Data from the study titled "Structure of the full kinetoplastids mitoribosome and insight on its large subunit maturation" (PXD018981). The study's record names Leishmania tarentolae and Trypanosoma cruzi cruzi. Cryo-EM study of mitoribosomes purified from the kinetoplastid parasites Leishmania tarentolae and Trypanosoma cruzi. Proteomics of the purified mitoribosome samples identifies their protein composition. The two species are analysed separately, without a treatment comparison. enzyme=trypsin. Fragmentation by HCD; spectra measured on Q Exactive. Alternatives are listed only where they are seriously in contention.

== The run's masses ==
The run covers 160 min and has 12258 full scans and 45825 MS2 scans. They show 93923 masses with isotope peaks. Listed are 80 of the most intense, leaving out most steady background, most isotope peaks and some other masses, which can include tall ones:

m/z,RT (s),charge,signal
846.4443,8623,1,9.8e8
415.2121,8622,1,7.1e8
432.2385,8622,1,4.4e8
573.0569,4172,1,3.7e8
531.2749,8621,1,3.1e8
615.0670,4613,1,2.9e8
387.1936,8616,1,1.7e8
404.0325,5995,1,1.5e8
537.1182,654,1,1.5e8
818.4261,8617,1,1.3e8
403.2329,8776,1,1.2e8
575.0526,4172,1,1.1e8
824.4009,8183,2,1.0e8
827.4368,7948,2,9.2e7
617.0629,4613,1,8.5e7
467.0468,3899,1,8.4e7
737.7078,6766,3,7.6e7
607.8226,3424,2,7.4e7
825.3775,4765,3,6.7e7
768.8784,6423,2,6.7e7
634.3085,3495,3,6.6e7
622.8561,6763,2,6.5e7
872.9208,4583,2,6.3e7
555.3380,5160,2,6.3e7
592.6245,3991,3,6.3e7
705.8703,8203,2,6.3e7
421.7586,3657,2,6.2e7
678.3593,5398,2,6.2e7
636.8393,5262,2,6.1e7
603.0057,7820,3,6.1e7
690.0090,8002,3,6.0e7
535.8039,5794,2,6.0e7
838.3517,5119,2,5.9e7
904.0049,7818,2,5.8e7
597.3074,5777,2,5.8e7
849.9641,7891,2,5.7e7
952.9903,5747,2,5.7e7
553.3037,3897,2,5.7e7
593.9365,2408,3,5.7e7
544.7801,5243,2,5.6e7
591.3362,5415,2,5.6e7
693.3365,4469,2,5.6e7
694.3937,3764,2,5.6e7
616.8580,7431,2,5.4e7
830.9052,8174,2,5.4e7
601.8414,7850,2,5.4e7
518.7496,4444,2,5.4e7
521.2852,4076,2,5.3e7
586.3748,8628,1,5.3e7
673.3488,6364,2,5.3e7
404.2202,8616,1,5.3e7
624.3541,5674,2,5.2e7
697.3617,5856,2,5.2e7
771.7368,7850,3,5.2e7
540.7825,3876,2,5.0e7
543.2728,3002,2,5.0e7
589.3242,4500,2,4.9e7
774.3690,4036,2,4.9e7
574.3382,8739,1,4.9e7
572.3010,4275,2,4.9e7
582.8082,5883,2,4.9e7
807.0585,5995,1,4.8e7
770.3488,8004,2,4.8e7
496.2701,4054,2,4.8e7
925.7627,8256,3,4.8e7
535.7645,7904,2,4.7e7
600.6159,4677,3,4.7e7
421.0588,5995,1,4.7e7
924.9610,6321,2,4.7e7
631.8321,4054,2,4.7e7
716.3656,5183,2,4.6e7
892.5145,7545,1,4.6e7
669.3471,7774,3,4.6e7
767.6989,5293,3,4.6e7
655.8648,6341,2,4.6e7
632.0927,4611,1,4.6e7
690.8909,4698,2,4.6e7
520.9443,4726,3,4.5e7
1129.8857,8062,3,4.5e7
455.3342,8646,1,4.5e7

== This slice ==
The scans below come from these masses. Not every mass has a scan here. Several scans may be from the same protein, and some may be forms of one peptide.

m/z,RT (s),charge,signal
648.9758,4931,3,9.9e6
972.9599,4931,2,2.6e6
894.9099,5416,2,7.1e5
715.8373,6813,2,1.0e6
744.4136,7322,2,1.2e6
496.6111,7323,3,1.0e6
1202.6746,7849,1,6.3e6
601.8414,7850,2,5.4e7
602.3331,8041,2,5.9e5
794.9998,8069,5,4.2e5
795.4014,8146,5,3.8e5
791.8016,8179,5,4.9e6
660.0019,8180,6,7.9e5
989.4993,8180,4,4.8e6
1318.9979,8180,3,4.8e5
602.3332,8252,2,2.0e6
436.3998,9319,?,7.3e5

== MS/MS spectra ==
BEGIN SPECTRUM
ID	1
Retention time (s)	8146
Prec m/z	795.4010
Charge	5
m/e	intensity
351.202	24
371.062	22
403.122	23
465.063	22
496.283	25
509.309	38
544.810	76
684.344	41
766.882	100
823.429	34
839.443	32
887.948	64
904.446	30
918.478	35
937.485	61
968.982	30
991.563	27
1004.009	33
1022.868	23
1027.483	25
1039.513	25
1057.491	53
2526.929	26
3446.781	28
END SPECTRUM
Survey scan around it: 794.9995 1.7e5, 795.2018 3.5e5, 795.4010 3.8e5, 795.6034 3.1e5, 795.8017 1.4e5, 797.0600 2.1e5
Possible peptides:
#1 M[Oxidation]LPPIRDPSKPDATMASAAMVELPAFFTERPPWER as its M+2 isotope: 55%
#2 something unlisted: 45%
Annotation:
- y12 2+, 766.882
- y14 2+, 887.948
- y15 2+, 937.485
- y5, 684.344
- b8-H2O, 918.478
- y13 2+, 823.429
- b7, 839.443
- b17-NH3 2+, 904.446

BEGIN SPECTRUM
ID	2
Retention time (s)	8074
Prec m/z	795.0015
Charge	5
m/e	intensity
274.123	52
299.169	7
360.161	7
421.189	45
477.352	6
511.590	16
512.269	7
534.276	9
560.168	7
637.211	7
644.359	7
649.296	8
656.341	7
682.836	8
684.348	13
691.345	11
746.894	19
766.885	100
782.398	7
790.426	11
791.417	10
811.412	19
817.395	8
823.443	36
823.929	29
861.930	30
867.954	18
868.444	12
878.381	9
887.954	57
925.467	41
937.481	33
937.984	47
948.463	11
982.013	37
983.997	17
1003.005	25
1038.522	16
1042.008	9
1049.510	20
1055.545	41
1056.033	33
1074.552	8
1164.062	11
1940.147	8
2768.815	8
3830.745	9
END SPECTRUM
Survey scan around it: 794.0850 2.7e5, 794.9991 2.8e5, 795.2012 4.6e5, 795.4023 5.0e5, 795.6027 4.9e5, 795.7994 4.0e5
Possible peptides:
#1 MLPPIRDPSKPDATM[Oxidation]ASAAMVELPAFFTERPPWER: 35%
#2 M[Oxidation]LPPIRDPSKPDATMASAAMVELPAFFTERPPWER: 20%
#3 something unlisted: 45%
Annotation, assuming the first:
- y12 2+, 766.885
- y14 2+, 887.954
- internal AAM, 274.123
- y15 2+ isotope, 937.984
- b7, 823.443
- y15 2+, 937.481
- y16 2+, 1003.005
- b20 2+, 1049.510
- b19 2+, 983.997
- y17 2+, 1038.522
- y12 3+, 511.590
- y5, 684.348
- b18 2+, 948.463
- y10 2+, 682.836
- b19 3+, 656.341
- internal MVE, 360.161

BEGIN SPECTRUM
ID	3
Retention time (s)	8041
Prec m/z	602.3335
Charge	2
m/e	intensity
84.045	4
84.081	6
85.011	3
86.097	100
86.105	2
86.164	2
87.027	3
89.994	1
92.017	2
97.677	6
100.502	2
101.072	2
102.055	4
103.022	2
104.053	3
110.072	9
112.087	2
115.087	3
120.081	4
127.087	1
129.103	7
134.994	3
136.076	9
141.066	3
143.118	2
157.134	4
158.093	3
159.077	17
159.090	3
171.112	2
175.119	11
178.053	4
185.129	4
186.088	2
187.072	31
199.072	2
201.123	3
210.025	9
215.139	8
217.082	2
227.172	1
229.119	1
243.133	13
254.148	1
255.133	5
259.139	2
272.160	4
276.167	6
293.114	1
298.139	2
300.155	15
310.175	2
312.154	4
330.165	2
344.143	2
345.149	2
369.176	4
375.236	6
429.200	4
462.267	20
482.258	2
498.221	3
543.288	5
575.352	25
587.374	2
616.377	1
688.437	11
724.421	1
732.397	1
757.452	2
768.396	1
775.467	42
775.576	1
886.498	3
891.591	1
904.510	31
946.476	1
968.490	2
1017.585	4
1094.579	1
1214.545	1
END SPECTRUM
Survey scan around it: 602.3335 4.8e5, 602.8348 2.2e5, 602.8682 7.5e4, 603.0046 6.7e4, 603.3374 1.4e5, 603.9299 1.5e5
Possible peptides:
#1 N[Deamidated]ALESLLSVTR: 98%
Annotation:
- L/I immonium, 86.097
- y7, 775.467
- b2, 187.072
- y8, 904.510
- y5, 575.352
- y4, 462.267
- a2, 159.077
- b3, 300.155
- internal LE, 243.133
- y6, 688.437
- y1, 175.119
- internal LE-CO, 215.139
- y3, 375.236
- y2, 276.167
- y9, 1017.585
- E immonium, 102.055
- internal AL, 185.129
- internal AL-CO, 157.134
- b4, 429.200
- E-H2O immonium, 84.045
- a3, 272.160
- internal LES-H2O, 312.154
- b5-H2O, 498.221
- y8-H2O, 886.498
- internal SL, 201.123
- y1-NH3, 158.093
- internal LES, 330.165
- internal ES-H2O, 199.072
- R-NH3 immonium, 112.087
- y2-NH3, 259.139
- y7-H2O, 757.452
- internal ES, 217.082

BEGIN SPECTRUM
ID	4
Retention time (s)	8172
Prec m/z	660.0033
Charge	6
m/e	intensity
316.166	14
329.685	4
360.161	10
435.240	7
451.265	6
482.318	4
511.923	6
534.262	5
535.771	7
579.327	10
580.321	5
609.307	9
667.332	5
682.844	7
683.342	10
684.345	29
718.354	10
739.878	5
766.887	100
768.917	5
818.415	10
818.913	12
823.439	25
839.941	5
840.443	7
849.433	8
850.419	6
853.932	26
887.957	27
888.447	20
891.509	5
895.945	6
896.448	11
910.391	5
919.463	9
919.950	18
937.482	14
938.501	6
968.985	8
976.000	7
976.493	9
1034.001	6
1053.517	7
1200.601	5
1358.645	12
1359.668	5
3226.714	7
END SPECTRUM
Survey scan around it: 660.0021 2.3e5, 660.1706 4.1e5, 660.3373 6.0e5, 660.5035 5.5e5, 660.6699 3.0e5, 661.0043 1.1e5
Possible peptides:
#1 MLPPIRDPSKPDATMASAAMVELPAFFTERPPWER: 90%
Annotation:
- y12 2+, 766.887
- y5, 684.345
- y14 2+, 887.957
- b7, 823.439
- y15 2+, 937.482
- internal PAF, 316.166
- b17-NH3 2+, 896.448
- y11 2+, 718.354
- y10 2+ isotope, 683.342
- internal MVE, 360.161
- internal PPIRD, 579.327
- b19 2+ isotope, 976.493
- y9 2+, 609.307
- y8 2+, 535.771
- y6, 840.443
- y8-NH3, 1053.517
- b19 2+, 976.000
- y10 2+, 682.844
- b17-H2O 2+, 895.945
- y9-NH3, 1200.601
- y5-NH3, 667.332

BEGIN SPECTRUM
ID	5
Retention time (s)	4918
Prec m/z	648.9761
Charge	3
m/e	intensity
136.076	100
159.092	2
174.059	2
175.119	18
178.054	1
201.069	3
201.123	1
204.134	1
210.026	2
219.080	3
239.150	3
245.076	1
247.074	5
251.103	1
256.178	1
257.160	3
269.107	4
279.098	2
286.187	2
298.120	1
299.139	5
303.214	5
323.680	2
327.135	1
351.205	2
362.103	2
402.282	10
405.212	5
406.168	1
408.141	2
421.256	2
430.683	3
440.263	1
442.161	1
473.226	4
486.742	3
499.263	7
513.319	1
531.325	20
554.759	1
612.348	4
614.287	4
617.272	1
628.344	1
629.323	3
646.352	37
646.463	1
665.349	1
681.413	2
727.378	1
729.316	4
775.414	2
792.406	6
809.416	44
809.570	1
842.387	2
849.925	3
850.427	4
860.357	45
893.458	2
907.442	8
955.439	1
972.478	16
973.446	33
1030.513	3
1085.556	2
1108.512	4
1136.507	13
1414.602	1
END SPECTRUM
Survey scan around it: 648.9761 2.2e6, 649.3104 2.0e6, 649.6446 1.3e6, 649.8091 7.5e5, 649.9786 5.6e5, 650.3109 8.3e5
Possible peptides:
#1 MDDVRAGDIYYDEVKR: 99%
Annotation:
- Y immonium, 136.076
- b8, 860.357
- y6, 809.416
- y5, 646.352
- b9, 973.446
- y4, 531.325
- y1, 175.119
- y7, 972.478
- b10, 1136.507
- y3, 402.282
- y15 2+, 907.442
- y13 2+, 792.406
- internal YY-CO, 299.139
- y2, 303.214
- b2, 247.074
- y6 2+, 405.212
- a10, 1108.512
- y14 2+ isotope, 850.427
- y7 2+, 486.742
- y14 2+, 849.925
- b8 2+, 430.683
- y4-H2O 2+, 257.160
- a2, 219.080
- y5-NH3, 629.323
- y8, 1085.556
- internal YD, 279.098
- y5 2+, 323.680
- b3, 362.103
- y2-NH3, 286.187
- internal YDE, 408.141
- internal YD-CO, 251.103
- b12, 1414.602
- b5, 617.272
- b9-H2O, 955.439
- y5-H2O, 628.344
- y4-H2O, 513.319
- internal YY, 327.135
- internal YYD, 442.161
- internal VR, 256.178
- internal DE, 245.076
Likely interfering peptide: MHHLDWQFGK [z=2] - y2 204.134, b2 269.107, y3 351.205, b3 406.168, y7 893.458, y8 1030.513

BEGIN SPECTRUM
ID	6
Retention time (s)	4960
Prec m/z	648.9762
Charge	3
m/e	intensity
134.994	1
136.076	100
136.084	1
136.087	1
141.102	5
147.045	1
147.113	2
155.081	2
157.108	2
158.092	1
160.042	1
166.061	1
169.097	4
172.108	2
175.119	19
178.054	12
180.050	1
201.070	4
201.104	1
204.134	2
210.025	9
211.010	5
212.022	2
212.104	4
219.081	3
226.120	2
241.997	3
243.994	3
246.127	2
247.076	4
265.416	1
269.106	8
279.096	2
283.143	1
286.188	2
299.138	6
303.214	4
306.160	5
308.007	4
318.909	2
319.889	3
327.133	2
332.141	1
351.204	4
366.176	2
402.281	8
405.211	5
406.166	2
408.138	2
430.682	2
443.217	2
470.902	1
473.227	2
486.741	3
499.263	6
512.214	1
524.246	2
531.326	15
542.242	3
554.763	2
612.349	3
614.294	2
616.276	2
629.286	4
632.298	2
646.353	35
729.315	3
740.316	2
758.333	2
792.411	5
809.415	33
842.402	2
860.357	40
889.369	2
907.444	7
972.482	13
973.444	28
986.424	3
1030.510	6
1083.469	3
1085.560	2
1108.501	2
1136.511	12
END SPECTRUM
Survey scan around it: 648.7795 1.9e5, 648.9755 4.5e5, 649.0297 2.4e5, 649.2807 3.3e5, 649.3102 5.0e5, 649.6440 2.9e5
The same precursor as scan 5. The peaks in common include that scan's y5, y6, y6 2+, y7, y7 2+, y8, y13 2+ and y15 2+.
Possible peptides:
#1 MDDVRAGDIYYDEVKR: 99%
Annotation:
- Y immonium, 136.076
- b8, 860.357
- y5, 646.353
- y6, 809.415
- b9, 973.444
- y1, 175.119
- y4, 531.326
- y7, 972.482
- b10, 1136.511
- y3, 402.281
- y15 2+, 907.444
- internal YY-CO, 299.138
- y13 2+, 792.411
- y6 2+, 405.211
- y2, 303.214
- b2, 247.076
- a2, 219.081
- y7 2+, 486.741
- internal YDE, 408.138
- internal YD, 279.096
- y8, 1085.560
- internal YY, 327.133
- y1-H2O, 157.108
- b8 2+, 430.682
- y2-NH3, 286.188
- y1-NH3, 158.092

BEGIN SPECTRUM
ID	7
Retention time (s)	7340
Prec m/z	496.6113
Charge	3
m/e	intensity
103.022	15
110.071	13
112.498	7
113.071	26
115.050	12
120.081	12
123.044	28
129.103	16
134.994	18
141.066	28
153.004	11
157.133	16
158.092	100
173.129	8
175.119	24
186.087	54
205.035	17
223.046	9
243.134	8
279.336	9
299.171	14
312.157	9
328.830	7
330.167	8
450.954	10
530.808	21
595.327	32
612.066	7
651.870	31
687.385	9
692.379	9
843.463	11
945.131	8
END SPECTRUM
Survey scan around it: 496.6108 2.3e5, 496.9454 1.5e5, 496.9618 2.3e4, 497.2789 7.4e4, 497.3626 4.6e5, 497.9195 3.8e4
Possible peptides:
#1 NALESLLSVTRER: 90%
Annotation:
- a2, 158.092
- b2, 186.087
- y10 2+, 595.327
- y11 2+, 651.870
- y1, 175.119
- y9 2+, 530.808
- b3, 299.171
- y7-NH3, 843.463
- y12 2+, 687.385
- internal LES-H2O, 312.157
- internal LES, 330.167
- internal LE, 243.134

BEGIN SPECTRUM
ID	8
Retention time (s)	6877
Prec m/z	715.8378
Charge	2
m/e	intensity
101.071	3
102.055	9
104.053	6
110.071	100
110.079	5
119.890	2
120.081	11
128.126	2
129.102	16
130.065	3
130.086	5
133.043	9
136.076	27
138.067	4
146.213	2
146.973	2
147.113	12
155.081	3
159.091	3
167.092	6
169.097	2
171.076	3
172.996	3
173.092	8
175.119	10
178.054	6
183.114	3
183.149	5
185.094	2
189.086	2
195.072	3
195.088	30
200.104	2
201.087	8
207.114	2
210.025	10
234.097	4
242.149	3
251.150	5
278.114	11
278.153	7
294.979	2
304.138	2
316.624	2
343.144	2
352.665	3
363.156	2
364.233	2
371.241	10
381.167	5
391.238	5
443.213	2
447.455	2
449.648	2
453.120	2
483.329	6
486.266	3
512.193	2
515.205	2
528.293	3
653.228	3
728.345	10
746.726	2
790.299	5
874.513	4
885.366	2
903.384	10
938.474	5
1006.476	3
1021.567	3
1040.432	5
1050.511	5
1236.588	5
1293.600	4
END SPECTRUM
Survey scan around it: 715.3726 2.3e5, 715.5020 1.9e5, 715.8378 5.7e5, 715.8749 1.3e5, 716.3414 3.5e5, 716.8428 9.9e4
Possible peptides:
#1 HGWMYDLHLMK: 99%
Annotation:
- H immonium, 110.071
- b2, 195.088
- Y immonium, 136.076
- y1-H2O, 129.102
- y1, 147.113
- b7, 903.384
- y2, 278.153
- M immonium, 104.053
- a2, 167.092
- internal LH, 251.150
- y3, 391.238
- b6, 790.299
- b3, 381.167
- y1-NH3, 130.086
- b8, 1040.432
- y8, 1050.511
- y9, 1236.588
- y10, 1293.600
- y4, 528.293
- W immonium, 159.091
- b7-H2O, 885.366
- internal LHL, 364.233
- b3-H2O, 363.156

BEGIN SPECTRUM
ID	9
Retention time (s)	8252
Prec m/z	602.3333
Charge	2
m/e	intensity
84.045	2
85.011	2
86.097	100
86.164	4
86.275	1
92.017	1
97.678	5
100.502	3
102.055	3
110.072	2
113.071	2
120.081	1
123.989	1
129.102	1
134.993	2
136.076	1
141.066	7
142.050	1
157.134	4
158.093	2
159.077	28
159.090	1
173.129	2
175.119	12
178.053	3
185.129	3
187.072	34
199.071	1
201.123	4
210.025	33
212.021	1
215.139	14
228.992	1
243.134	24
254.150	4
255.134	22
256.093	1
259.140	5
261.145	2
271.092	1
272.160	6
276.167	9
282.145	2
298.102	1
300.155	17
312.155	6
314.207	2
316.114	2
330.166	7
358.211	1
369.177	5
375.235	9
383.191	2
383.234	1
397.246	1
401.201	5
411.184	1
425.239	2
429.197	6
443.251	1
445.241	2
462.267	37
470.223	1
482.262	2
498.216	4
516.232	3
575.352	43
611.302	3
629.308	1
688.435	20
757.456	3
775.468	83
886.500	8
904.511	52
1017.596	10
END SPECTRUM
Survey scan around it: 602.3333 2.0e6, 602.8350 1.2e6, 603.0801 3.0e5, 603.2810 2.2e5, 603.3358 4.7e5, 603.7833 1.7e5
Same precursor as scan 3, but 4 min later. Shared peaks include scan 3's y2, y3, y4, y5, y6, y7, y8 and y9.
Possible peptides:
#1 N[Deamidated]ALESLLSVTR: 99%
Annotation:
- L/I immonium, 86.097
- y7, 775.468
- y8, 904.511
- y5, 575.352
- y4, 462.267
- b2, 187.072
- a2, 159.077
- internal LE, 243.134
- y6, 688.435
- b3, 300.155
- internal LE-CO, 215.139
- y1, 175.119
- y9, 1017.596
- y3, 375.235
- y2, 276.167
- y8-H2O, 886.500
- internal LES, 330.166
- a3, 272.160
- internal LES-H2O, 312.155
- b4, 429.197
- a4, 401.201
- y2-NH3, 259.140
- b5-H2O, 498.216
- internal AL-CO, 157.134
- internal SL, 201.123
- E immonium, 102.055
- b6-H2O, 611.302
- internal AL, 185.129
- b5, 516.232
- y7-H2O, 757.456
- internal SL-CO, 173.129
- b3-H2O, 282.145
- y4-NH3, 445.241
- y1-NH3, 158.093
- internal SLL, 314.207
- E-H2O immonium, 84.045
- y3-NH3, 358.211
- b4-H2O, 411.184
- internal LESL, 443.251

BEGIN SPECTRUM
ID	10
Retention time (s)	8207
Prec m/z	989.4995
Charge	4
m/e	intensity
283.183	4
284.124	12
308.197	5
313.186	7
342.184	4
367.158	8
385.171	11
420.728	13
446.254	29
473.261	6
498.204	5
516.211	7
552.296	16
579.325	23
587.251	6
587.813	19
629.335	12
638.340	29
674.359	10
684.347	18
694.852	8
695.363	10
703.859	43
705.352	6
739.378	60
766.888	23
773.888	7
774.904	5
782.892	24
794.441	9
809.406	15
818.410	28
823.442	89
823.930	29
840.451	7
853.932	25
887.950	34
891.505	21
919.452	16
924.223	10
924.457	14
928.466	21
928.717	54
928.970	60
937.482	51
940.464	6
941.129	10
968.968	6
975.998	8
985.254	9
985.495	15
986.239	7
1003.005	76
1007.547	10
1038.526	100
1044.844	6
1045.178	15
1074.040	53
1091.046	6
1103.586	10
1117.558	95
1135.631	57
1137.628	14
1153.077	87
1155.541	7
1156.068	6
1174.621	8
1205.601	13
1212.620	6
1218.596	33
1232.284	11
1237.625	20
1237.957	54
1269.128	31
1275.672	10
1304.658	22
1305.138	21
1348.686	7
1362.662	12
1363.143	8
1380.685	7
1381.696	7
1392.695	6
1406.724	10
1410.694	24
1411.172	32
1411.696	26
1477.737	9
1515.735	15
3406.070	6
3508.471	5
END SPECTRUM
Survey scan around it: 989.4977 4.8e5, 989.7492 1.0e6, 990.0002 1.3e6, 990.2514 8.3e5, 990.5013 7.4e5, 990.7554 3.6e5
The same neutral mass as scan 4, at another charge. Recurring here: that scan's b7, b19 2+, y5, y6, y12 2+, y14 2+ and y15 2+.
Possible peptides:
#1 MLPPIRDPSKPDATMASAAMVELPAFFTERPPWER: 99%
Annotation:
- y17 2+, 1038.526
- y19 2+, 1117.558
- b7, 823.442
- y20 2+, 1153.077
- y16 2+, 1003.005
- y15-NH3 2+, 928.970
- b10, 1135.631
- y33 3+ isotope, 1237.957
- y18 2+, 1074.040
- y15 2+, 937.482
- y14 2+, 887.950
- y21 2+, 1218.596
- y22 2+, 1269.128
- y25 2+, 1410.694
- internal PPIRD, 579.325
- y12 2+, 766.888
- y23 2+, 1304.658
- y15-H2O 2+, 928.466
- y33 3+, 1237.625
- y5, 684.347
- y12-NH3, 1515.735
- y28 3+ isotope, 1045.178
- y6 2+, 420.728
- internal PDA, 284.124
- internal PDAT, 385.171
- b9, 1007.547
- b12 2+, 674.359
- prec-NH3 4+, 985.254
- b19 2+, 975.998
- internal PSK, 313.186
- internal PDATM, 516.211
- y6, 840.451
- b21 2+, 1091.046
- internal PDATMA, 587.251
- y28 3+, 1044.844
- b18 2+, 940.464
- internal LPP, 308.197
- b3, 342.184

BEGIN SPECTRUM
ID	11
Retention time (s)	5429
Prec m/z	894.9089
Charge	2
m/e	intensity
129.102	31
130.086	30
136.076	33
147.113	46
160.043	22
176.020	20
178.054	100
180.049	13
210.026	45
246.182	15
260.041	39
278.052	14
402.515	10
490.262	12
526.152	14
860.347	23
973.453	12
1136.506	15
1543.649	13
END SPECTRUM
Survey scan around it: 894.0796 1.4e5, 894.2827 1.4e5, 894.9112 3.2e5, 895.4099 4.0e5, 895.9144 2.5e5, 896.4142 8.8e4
Relative to scan 5, this peptide measures about 156.10 Da lighter. The peaks in common include that scan's b8, b9 and b10. Shifted by that mass: that scan's y2 to 147.113 (y1 here), y3 to 246.182 (y2 here).
Possible peptides:
#1 MDDVRAGDIYYDEVK: 90%
Annotation:
- y1, 147.113
- Y immonium, 136.076
- y1-H2O, 129.102
- y1-NH3, 130.086
- b8, 860.347
- y2, 246.182
- b10, 1136.506
- b13, 1543.649
- b9, 973.453

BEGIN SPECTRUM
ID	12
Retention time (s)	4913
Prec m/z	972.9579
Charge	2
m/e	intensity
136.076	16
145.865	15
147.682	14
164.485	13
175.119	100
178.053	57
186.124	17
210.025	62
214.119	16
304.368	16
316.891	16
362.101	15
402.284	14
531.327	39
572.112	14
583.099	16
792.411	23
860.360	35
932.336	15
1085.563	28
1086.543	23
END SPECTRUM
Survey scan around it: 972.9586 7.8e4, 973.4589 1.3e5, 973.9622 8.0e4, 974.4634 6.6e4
The same neutral mass as scan 5, at another charge and at about the same time. Shared peaks include scan 5's b3, b8, y1, y3, y4, y8 and y13 2+.
Possible peptides:
#1 MDDVRAGDIYYDEVKR: 90%
Annotation:
- y1, 175.119
- y4, 531.327
- b8, 860.360
- y8, 1085.563
- y13 2+, 792.411
- Y immonium, 136.076
- b3, 362.101
- y3, 402.284

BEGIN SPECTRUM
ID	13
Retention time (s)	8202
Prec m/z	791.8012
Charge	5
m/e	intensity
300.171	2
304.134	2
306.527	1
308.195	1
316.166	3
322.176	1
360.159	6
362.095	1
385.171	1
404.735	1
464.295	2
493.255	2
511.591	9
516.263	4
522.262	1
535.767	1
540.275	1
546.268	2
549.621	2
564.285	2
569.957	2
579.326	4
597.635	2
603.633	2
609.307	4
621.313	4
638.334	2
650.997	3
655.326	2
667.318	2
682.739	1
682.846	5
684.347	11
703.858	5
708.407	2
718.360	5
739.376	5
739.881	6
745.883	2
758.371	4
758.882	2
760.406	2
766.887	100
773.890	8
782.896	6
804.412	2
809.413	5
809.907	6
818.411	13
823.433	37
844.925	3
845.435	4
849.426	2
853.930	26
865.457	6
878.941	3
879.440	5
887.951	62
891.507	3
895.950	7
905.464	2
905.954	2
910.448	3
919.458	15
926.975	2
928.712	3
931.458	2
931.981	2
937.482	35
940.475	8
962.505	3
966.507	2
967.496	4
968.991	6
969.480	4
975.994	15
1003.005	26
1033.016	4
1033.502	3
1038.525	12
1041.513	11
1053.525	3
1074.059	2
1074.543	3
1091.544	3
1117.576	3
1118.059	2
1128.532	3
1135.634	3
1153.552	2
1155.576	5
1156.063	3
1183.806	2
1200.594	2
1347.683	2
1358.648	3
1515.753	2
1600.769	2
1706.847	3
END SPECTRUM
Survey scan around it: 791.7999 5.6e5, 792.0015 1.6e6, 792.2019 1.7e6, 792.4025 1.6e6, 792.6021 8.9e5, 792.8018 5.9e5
The same neutral mass as scan 10, in a different charge state and at about the same time. The peaks in common include that scan's y5, y12 2+, y14 2+, y15 2+, y16 2+, y17 2+, y18 2+ and y19 2+.
Possible peptides:
#1 MLPPIRDPSKPDATMASAAMVELPAFFTERPPWER: 99%
Annotation:
- y12 2+, 766.887
- y14 2+, 887.951
- y15 2+, 937.482
- y16 2+, 1003.005
- b19 2+, 975.994
- y17 2+, 1038.525
- y5, 684.347
- b20 2+, 1041.513
- y12 3+, 511.591
- b18 2+, 940.475
- b17-H2O 2+, 895.950
- internal MVE, 360.159
- y10 2+, 682.846
- b22 2+, 1155.576
- y11 2+, 718.360
- y14-NH3 2+, 879.440
- y12-NH3 2+, 758.371
- y9 2+, 609.307
- internal PPIRD, 579.326
- y7, 969.480
- b19-NH3 2+, 967.496
- b20-NH3 2+, 1033.016
- internal PAF, 316.166
- y14-H2O 2+, 878.941
- y8-NH3, 1053.525
- b10, 1135.634
- y19 2+, 1117.576
- b19 3+, 650.997
- y18 2+, 1074.059
- y12-NH3, 1515.753
- y9-NH3, 1200.594
- y5-NH3, 667.318
- b18-H2O 2+, 931.458
- b14 2+, 760.406
- internal PPIR, 464.295
- b17 3+, 603.633
- internal ATM, 304.134
- internal PAFFT, 564.285
- internal PDAT, 385.171
- internal LPP, 308.195
- y8 2+, 535.767

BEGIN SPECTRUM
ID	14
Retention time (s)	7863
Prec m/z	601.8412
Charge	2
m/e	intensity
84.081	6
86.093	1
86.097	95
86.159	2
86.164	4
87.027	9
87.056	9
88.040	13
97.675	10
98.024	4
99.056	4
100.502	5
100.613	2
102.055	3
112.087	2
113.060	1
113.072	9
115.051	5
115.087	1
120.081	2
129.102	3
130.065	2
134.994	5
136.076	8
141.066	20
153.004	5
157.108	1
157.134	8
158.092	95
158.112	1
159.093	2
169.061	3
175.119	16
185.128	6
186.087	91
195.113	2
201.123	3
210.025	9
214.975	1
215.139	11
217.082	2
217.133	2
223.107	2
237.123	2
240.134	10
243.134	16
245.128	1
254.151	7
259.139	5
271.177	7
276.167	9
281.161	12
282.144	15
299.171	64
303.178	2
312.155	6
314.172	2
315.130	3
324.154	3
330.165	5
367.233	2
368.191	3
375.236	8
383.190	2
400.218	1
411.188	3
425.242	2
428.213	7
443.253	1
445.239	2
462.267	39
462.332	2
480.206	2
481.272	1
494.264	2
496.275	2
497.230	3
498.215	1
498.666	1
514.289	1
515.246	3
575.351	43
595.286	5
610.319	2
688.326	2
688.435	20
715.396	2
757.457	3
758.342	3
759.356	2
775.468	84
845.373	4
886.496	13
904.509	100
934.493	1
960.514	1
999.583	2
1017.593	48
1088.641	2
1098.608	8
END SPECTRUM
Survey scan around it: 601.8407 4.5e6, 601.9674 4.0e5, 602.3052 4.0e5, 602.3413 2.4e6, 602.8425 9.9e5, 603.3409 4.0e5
Against scan 9, the neutral mass is about 0.98 Da lighter. The peaks in common include that scan's y2, y3, y4, y5, y6, y7, y8 and y9. Shifted by that mass: that scan's b2 to 186.087, b3 to 299.171, b4 to 428.213, b5 to 515.246.
Possible peptides:
#1 NALESLLSVTR: 99%
Annotation:
- y8, 904.509
- a2, 158.092
- L/I immonium, 86.097
- b2, 186.087
- y7, 775.468
- b3, 299.171
- y9, 1017.593
- y5, 575.351
- y4, 462.267
- y6, 688.435
- internal LE, 243.134
- y1, 175.119
- b3-NH3, 282.144
- y8-H2O, 886.496
- b3-H2O, 281.161
- internal LE-CO, 215.139
- a1, 87.056
- y2, 276.167
- internal AL-CO, 157.134
- y3, 375.236
- a3, 271.177
- b4, 428.213
- internal AL, 185.128
- internal LES-H2O, 312.155
- internal LES, 330.165
- y2-NH3, 259.139
- b4-NH3, 411.188
- E immonium, 102.055
- b2-NH3, 169.061
- y7-H2O, 757.457
- b5, 515.246
- internal SL, 201.123
- internal ALE, 314.172
- y10, 1088.641
- R-NH3 immonium, 112.087
- y9-H2O, 999.583
- internal ES, 217.082
- y4-NH3, 445.239
- b6-H2O, 610.319
- b5-NH3, 498.215
- a4, 400.218
- y1-H2O, 157.108
- internal LESL, 443.253

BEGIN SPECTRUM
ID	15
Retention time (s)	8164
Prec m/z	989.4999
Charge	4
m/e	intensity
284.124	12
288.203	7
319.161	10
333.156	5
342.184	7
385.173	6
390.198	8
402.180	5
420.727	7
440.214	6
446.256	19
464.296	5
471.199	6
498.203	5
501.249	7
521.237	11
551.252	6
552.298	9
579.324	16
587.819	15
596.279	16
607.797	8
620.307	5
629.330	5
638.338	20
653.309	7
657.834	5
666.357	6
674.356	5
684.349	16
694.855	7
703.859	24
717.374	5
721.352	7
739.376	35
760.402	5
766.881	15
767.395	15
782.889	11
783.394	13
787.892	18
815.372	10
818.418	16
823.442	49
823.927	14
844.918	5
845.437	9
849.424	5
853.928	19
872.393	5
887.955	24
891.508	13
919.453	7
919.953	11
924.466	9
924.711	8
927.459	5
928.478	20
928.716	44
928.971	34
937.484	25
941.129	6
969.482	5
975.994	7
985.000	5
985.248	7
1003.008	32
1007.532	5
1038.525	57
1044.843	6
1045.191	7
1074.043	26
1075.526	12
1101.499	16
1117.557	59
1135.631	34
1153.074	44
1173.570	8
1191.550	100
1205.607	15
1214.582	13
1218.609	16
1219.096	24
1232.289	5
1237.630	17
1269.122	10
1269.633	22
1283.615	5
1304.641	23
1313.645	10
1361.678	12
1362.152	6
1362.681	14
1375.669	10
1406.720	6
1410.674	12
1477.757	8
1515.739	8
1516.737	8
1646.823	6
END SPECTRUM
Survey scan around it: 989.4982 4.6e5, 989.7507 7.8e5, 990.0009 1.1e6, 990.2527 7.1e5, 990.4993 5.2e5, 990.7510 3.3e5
The same neutral mass as scan 13, at another charge. Recurring here: that scan's y7, y12 2+, y14 2+, y15 2+, y16 2+, y17 2+, y18 2+ and y19 2+.
Possible peptides:
#1 MLPPIRDPSKPDATMASAAMVELPAFFTERPPWER: 99%
Annotation:
- y19 2+, 1117.557
- y17 2+, 1038.525
- b7, 823.442
- y20 2+, 1153.074
- b10, 1135.631
- y15-NH3 2+, 928.971
- y16 2+, 1003.008
- y18 2+, 1074.043
- y15 2+, 937.484
- y14 2+, 887.955
- y23 2+, 1304.641
- y22 2+ isotope, 1269.633
- y15-H2O 2+, 928.478
- y33 3+, 1237.630
- y5, 684.349
- y21 2+, 1218.609
- internal PPIRD, 579.324
- y12 2+, 766.881
- internal PDA, 284.124
- y25 2+, 1410.674
- y22 2+, 1269.122
- y12-NH3 isotope, 1516.737
- y12-NH3, 1515.739
- prec-NH3 4+, 985.248
- y6 2+, 420.727
- b3, 342.184
- b19 2+, 975.994
- internal PIRDPS, 666.357
- internal PDAT, 385.173
- y24 2+, 1362.152
- y28 3+, 1044.843
- internal PPIR, 464.296
- prec-H2O 4+, 985.000
- b12 2+, 674.356
- b14 2+, 760.402
- y7, 969.482
- b9, 1007.532

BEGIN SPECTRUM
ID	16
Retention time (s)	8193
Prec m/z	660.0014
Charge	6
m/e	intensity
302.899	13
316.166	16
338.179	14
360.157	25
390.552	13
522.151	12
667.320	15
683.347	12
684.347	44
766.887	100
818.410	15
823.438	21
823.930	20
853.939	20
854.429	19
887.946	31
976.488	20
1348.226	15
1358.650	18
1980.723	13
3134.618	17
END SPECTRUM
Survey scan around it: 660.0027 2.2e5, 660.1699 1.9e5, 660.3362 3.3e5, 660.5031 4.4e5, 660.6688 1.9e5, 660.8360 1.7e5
Same neutral mass as scan 10, in a different charge state and at about the same time. The peaks in common include that scan's b7, y5, y12 2+ and y14 2+.
Possible peptides:
#1 MLPPIRDPSKPDATMASAAMVELPAFFTERPPWER: 60%
#2 something unlisted: 40%
Annotation:
- y12 2+, 766.887
- y5, 684.347
- y14 2+, 887.946
- internal MVE, 360.157
- b7, 823.438
- internal PAF, 316.166
- y5-NH3, 667.320

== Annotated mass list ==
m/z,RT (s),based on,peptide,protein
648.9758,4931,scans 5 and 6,MDDVRAGDIYYDEVKR,Pentacotripeptide-repeat region of PRORP domain-containing protein (A0A640KL19)
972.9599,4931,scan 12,MDDVRAGDIYYDEVKR,Pentacotripeptide-repeat region of PRORP domain-containing protein (A0A640KL19)
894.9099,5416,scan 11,MDDVRAGDIYYDEVK,Pentacotripeptide-repeat region of PRORP domain-containing protein (A0A640KL19)
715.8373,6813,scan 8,HGWMYDLHLMK,Pentacotripeptide-repeat region of PRORP domain-containing protein (A0A640KL19)
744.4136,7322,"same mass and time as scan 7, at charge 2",NALESLLSVTRER,Pentacotripeptide-repeat region of PRORP domain-containing protein (A0A640KL19)
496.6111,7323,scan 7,NALESLLSVTRER,Pentacotripeptide-repeat region of PRORP domain-containing protein (A0A640KL19)
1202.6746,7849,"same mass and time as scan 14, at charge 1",NALESLLSVTR,Pentacotripeptide-repeat region of PRORP domain-containing protein (A0A640KL19)
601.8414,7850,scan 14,NALESLLSVTR,Pentacotripeptide-repeat region of PRORP domain-containing protein (A0A640KL19)
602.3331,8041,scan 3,N[Deamidated]ALESLLSVTR,Pentacotripeptide-repeat region of PRORP domain-containing protein (A0A640KL19)
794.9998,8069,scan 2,MLPPIRDPSKPDATM[Oxidation]ASAAMVELPAFFTERPPWER (only a guess),"Pentacotripeptide-repeat region of PRORP domain-containing protein (A0A640KL19), if the peptide is right"
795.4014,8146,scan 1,M[Oxidation]LPPIRDPSKPDATMASAAMVELPAFFTERPPWER as its M+2 isotope (uncertain),"Pentacotripeptide-repeat region of PRORP domain-containing protein (A0A640KL19), if the peptide is right"
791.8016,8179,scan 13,MLPPIRDPSKPDATMASAAMVELPAFFTERPPWER,Pentacotripeptide-repeat region of PRORP domain-containing protein (A0A640KL19)
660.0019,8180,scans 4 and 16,MLPPIRDPSKPDATMASAAMVELPAFFTERPPWER,Pentacotripeptide-repeat region of PRORP domain-containing protein (A0A640KL19)
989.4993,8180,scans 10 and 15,MLPPIRDPSKPDATMASAAMVELPAFFTERPPWER,Pentacotripeptide-repeat region of PRORP domain-containing protein (A0A640KL19)
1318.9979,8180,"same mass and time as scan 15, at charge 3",MLPPIRDPSKPDATMASAAMVELPAFFTERPPWER,Pentacotripeptide-repeat region of PRORP domain-containing protein (A0A640KL19)
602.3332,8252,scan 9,N[Deamidated]ALESLLSVTR,Pentacotripeptide-repeat region of PRORP domain-containing protein (A0A640KL19)
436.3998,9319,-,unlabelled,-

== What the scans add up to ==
- Scans 3, 4, 5, 6, 7, 8, 9, 10, 11, 12, 13, 14 and 15: 6 peptides of Pentacotripeptide-repeat region of PRORP domain-containing protein (LtaPh_2904451, A0A640KL19). These scans cover residues 397-407, 412-459 and 462-477 of its 564 residues. Scans 1, 2 and 16 may belong here too.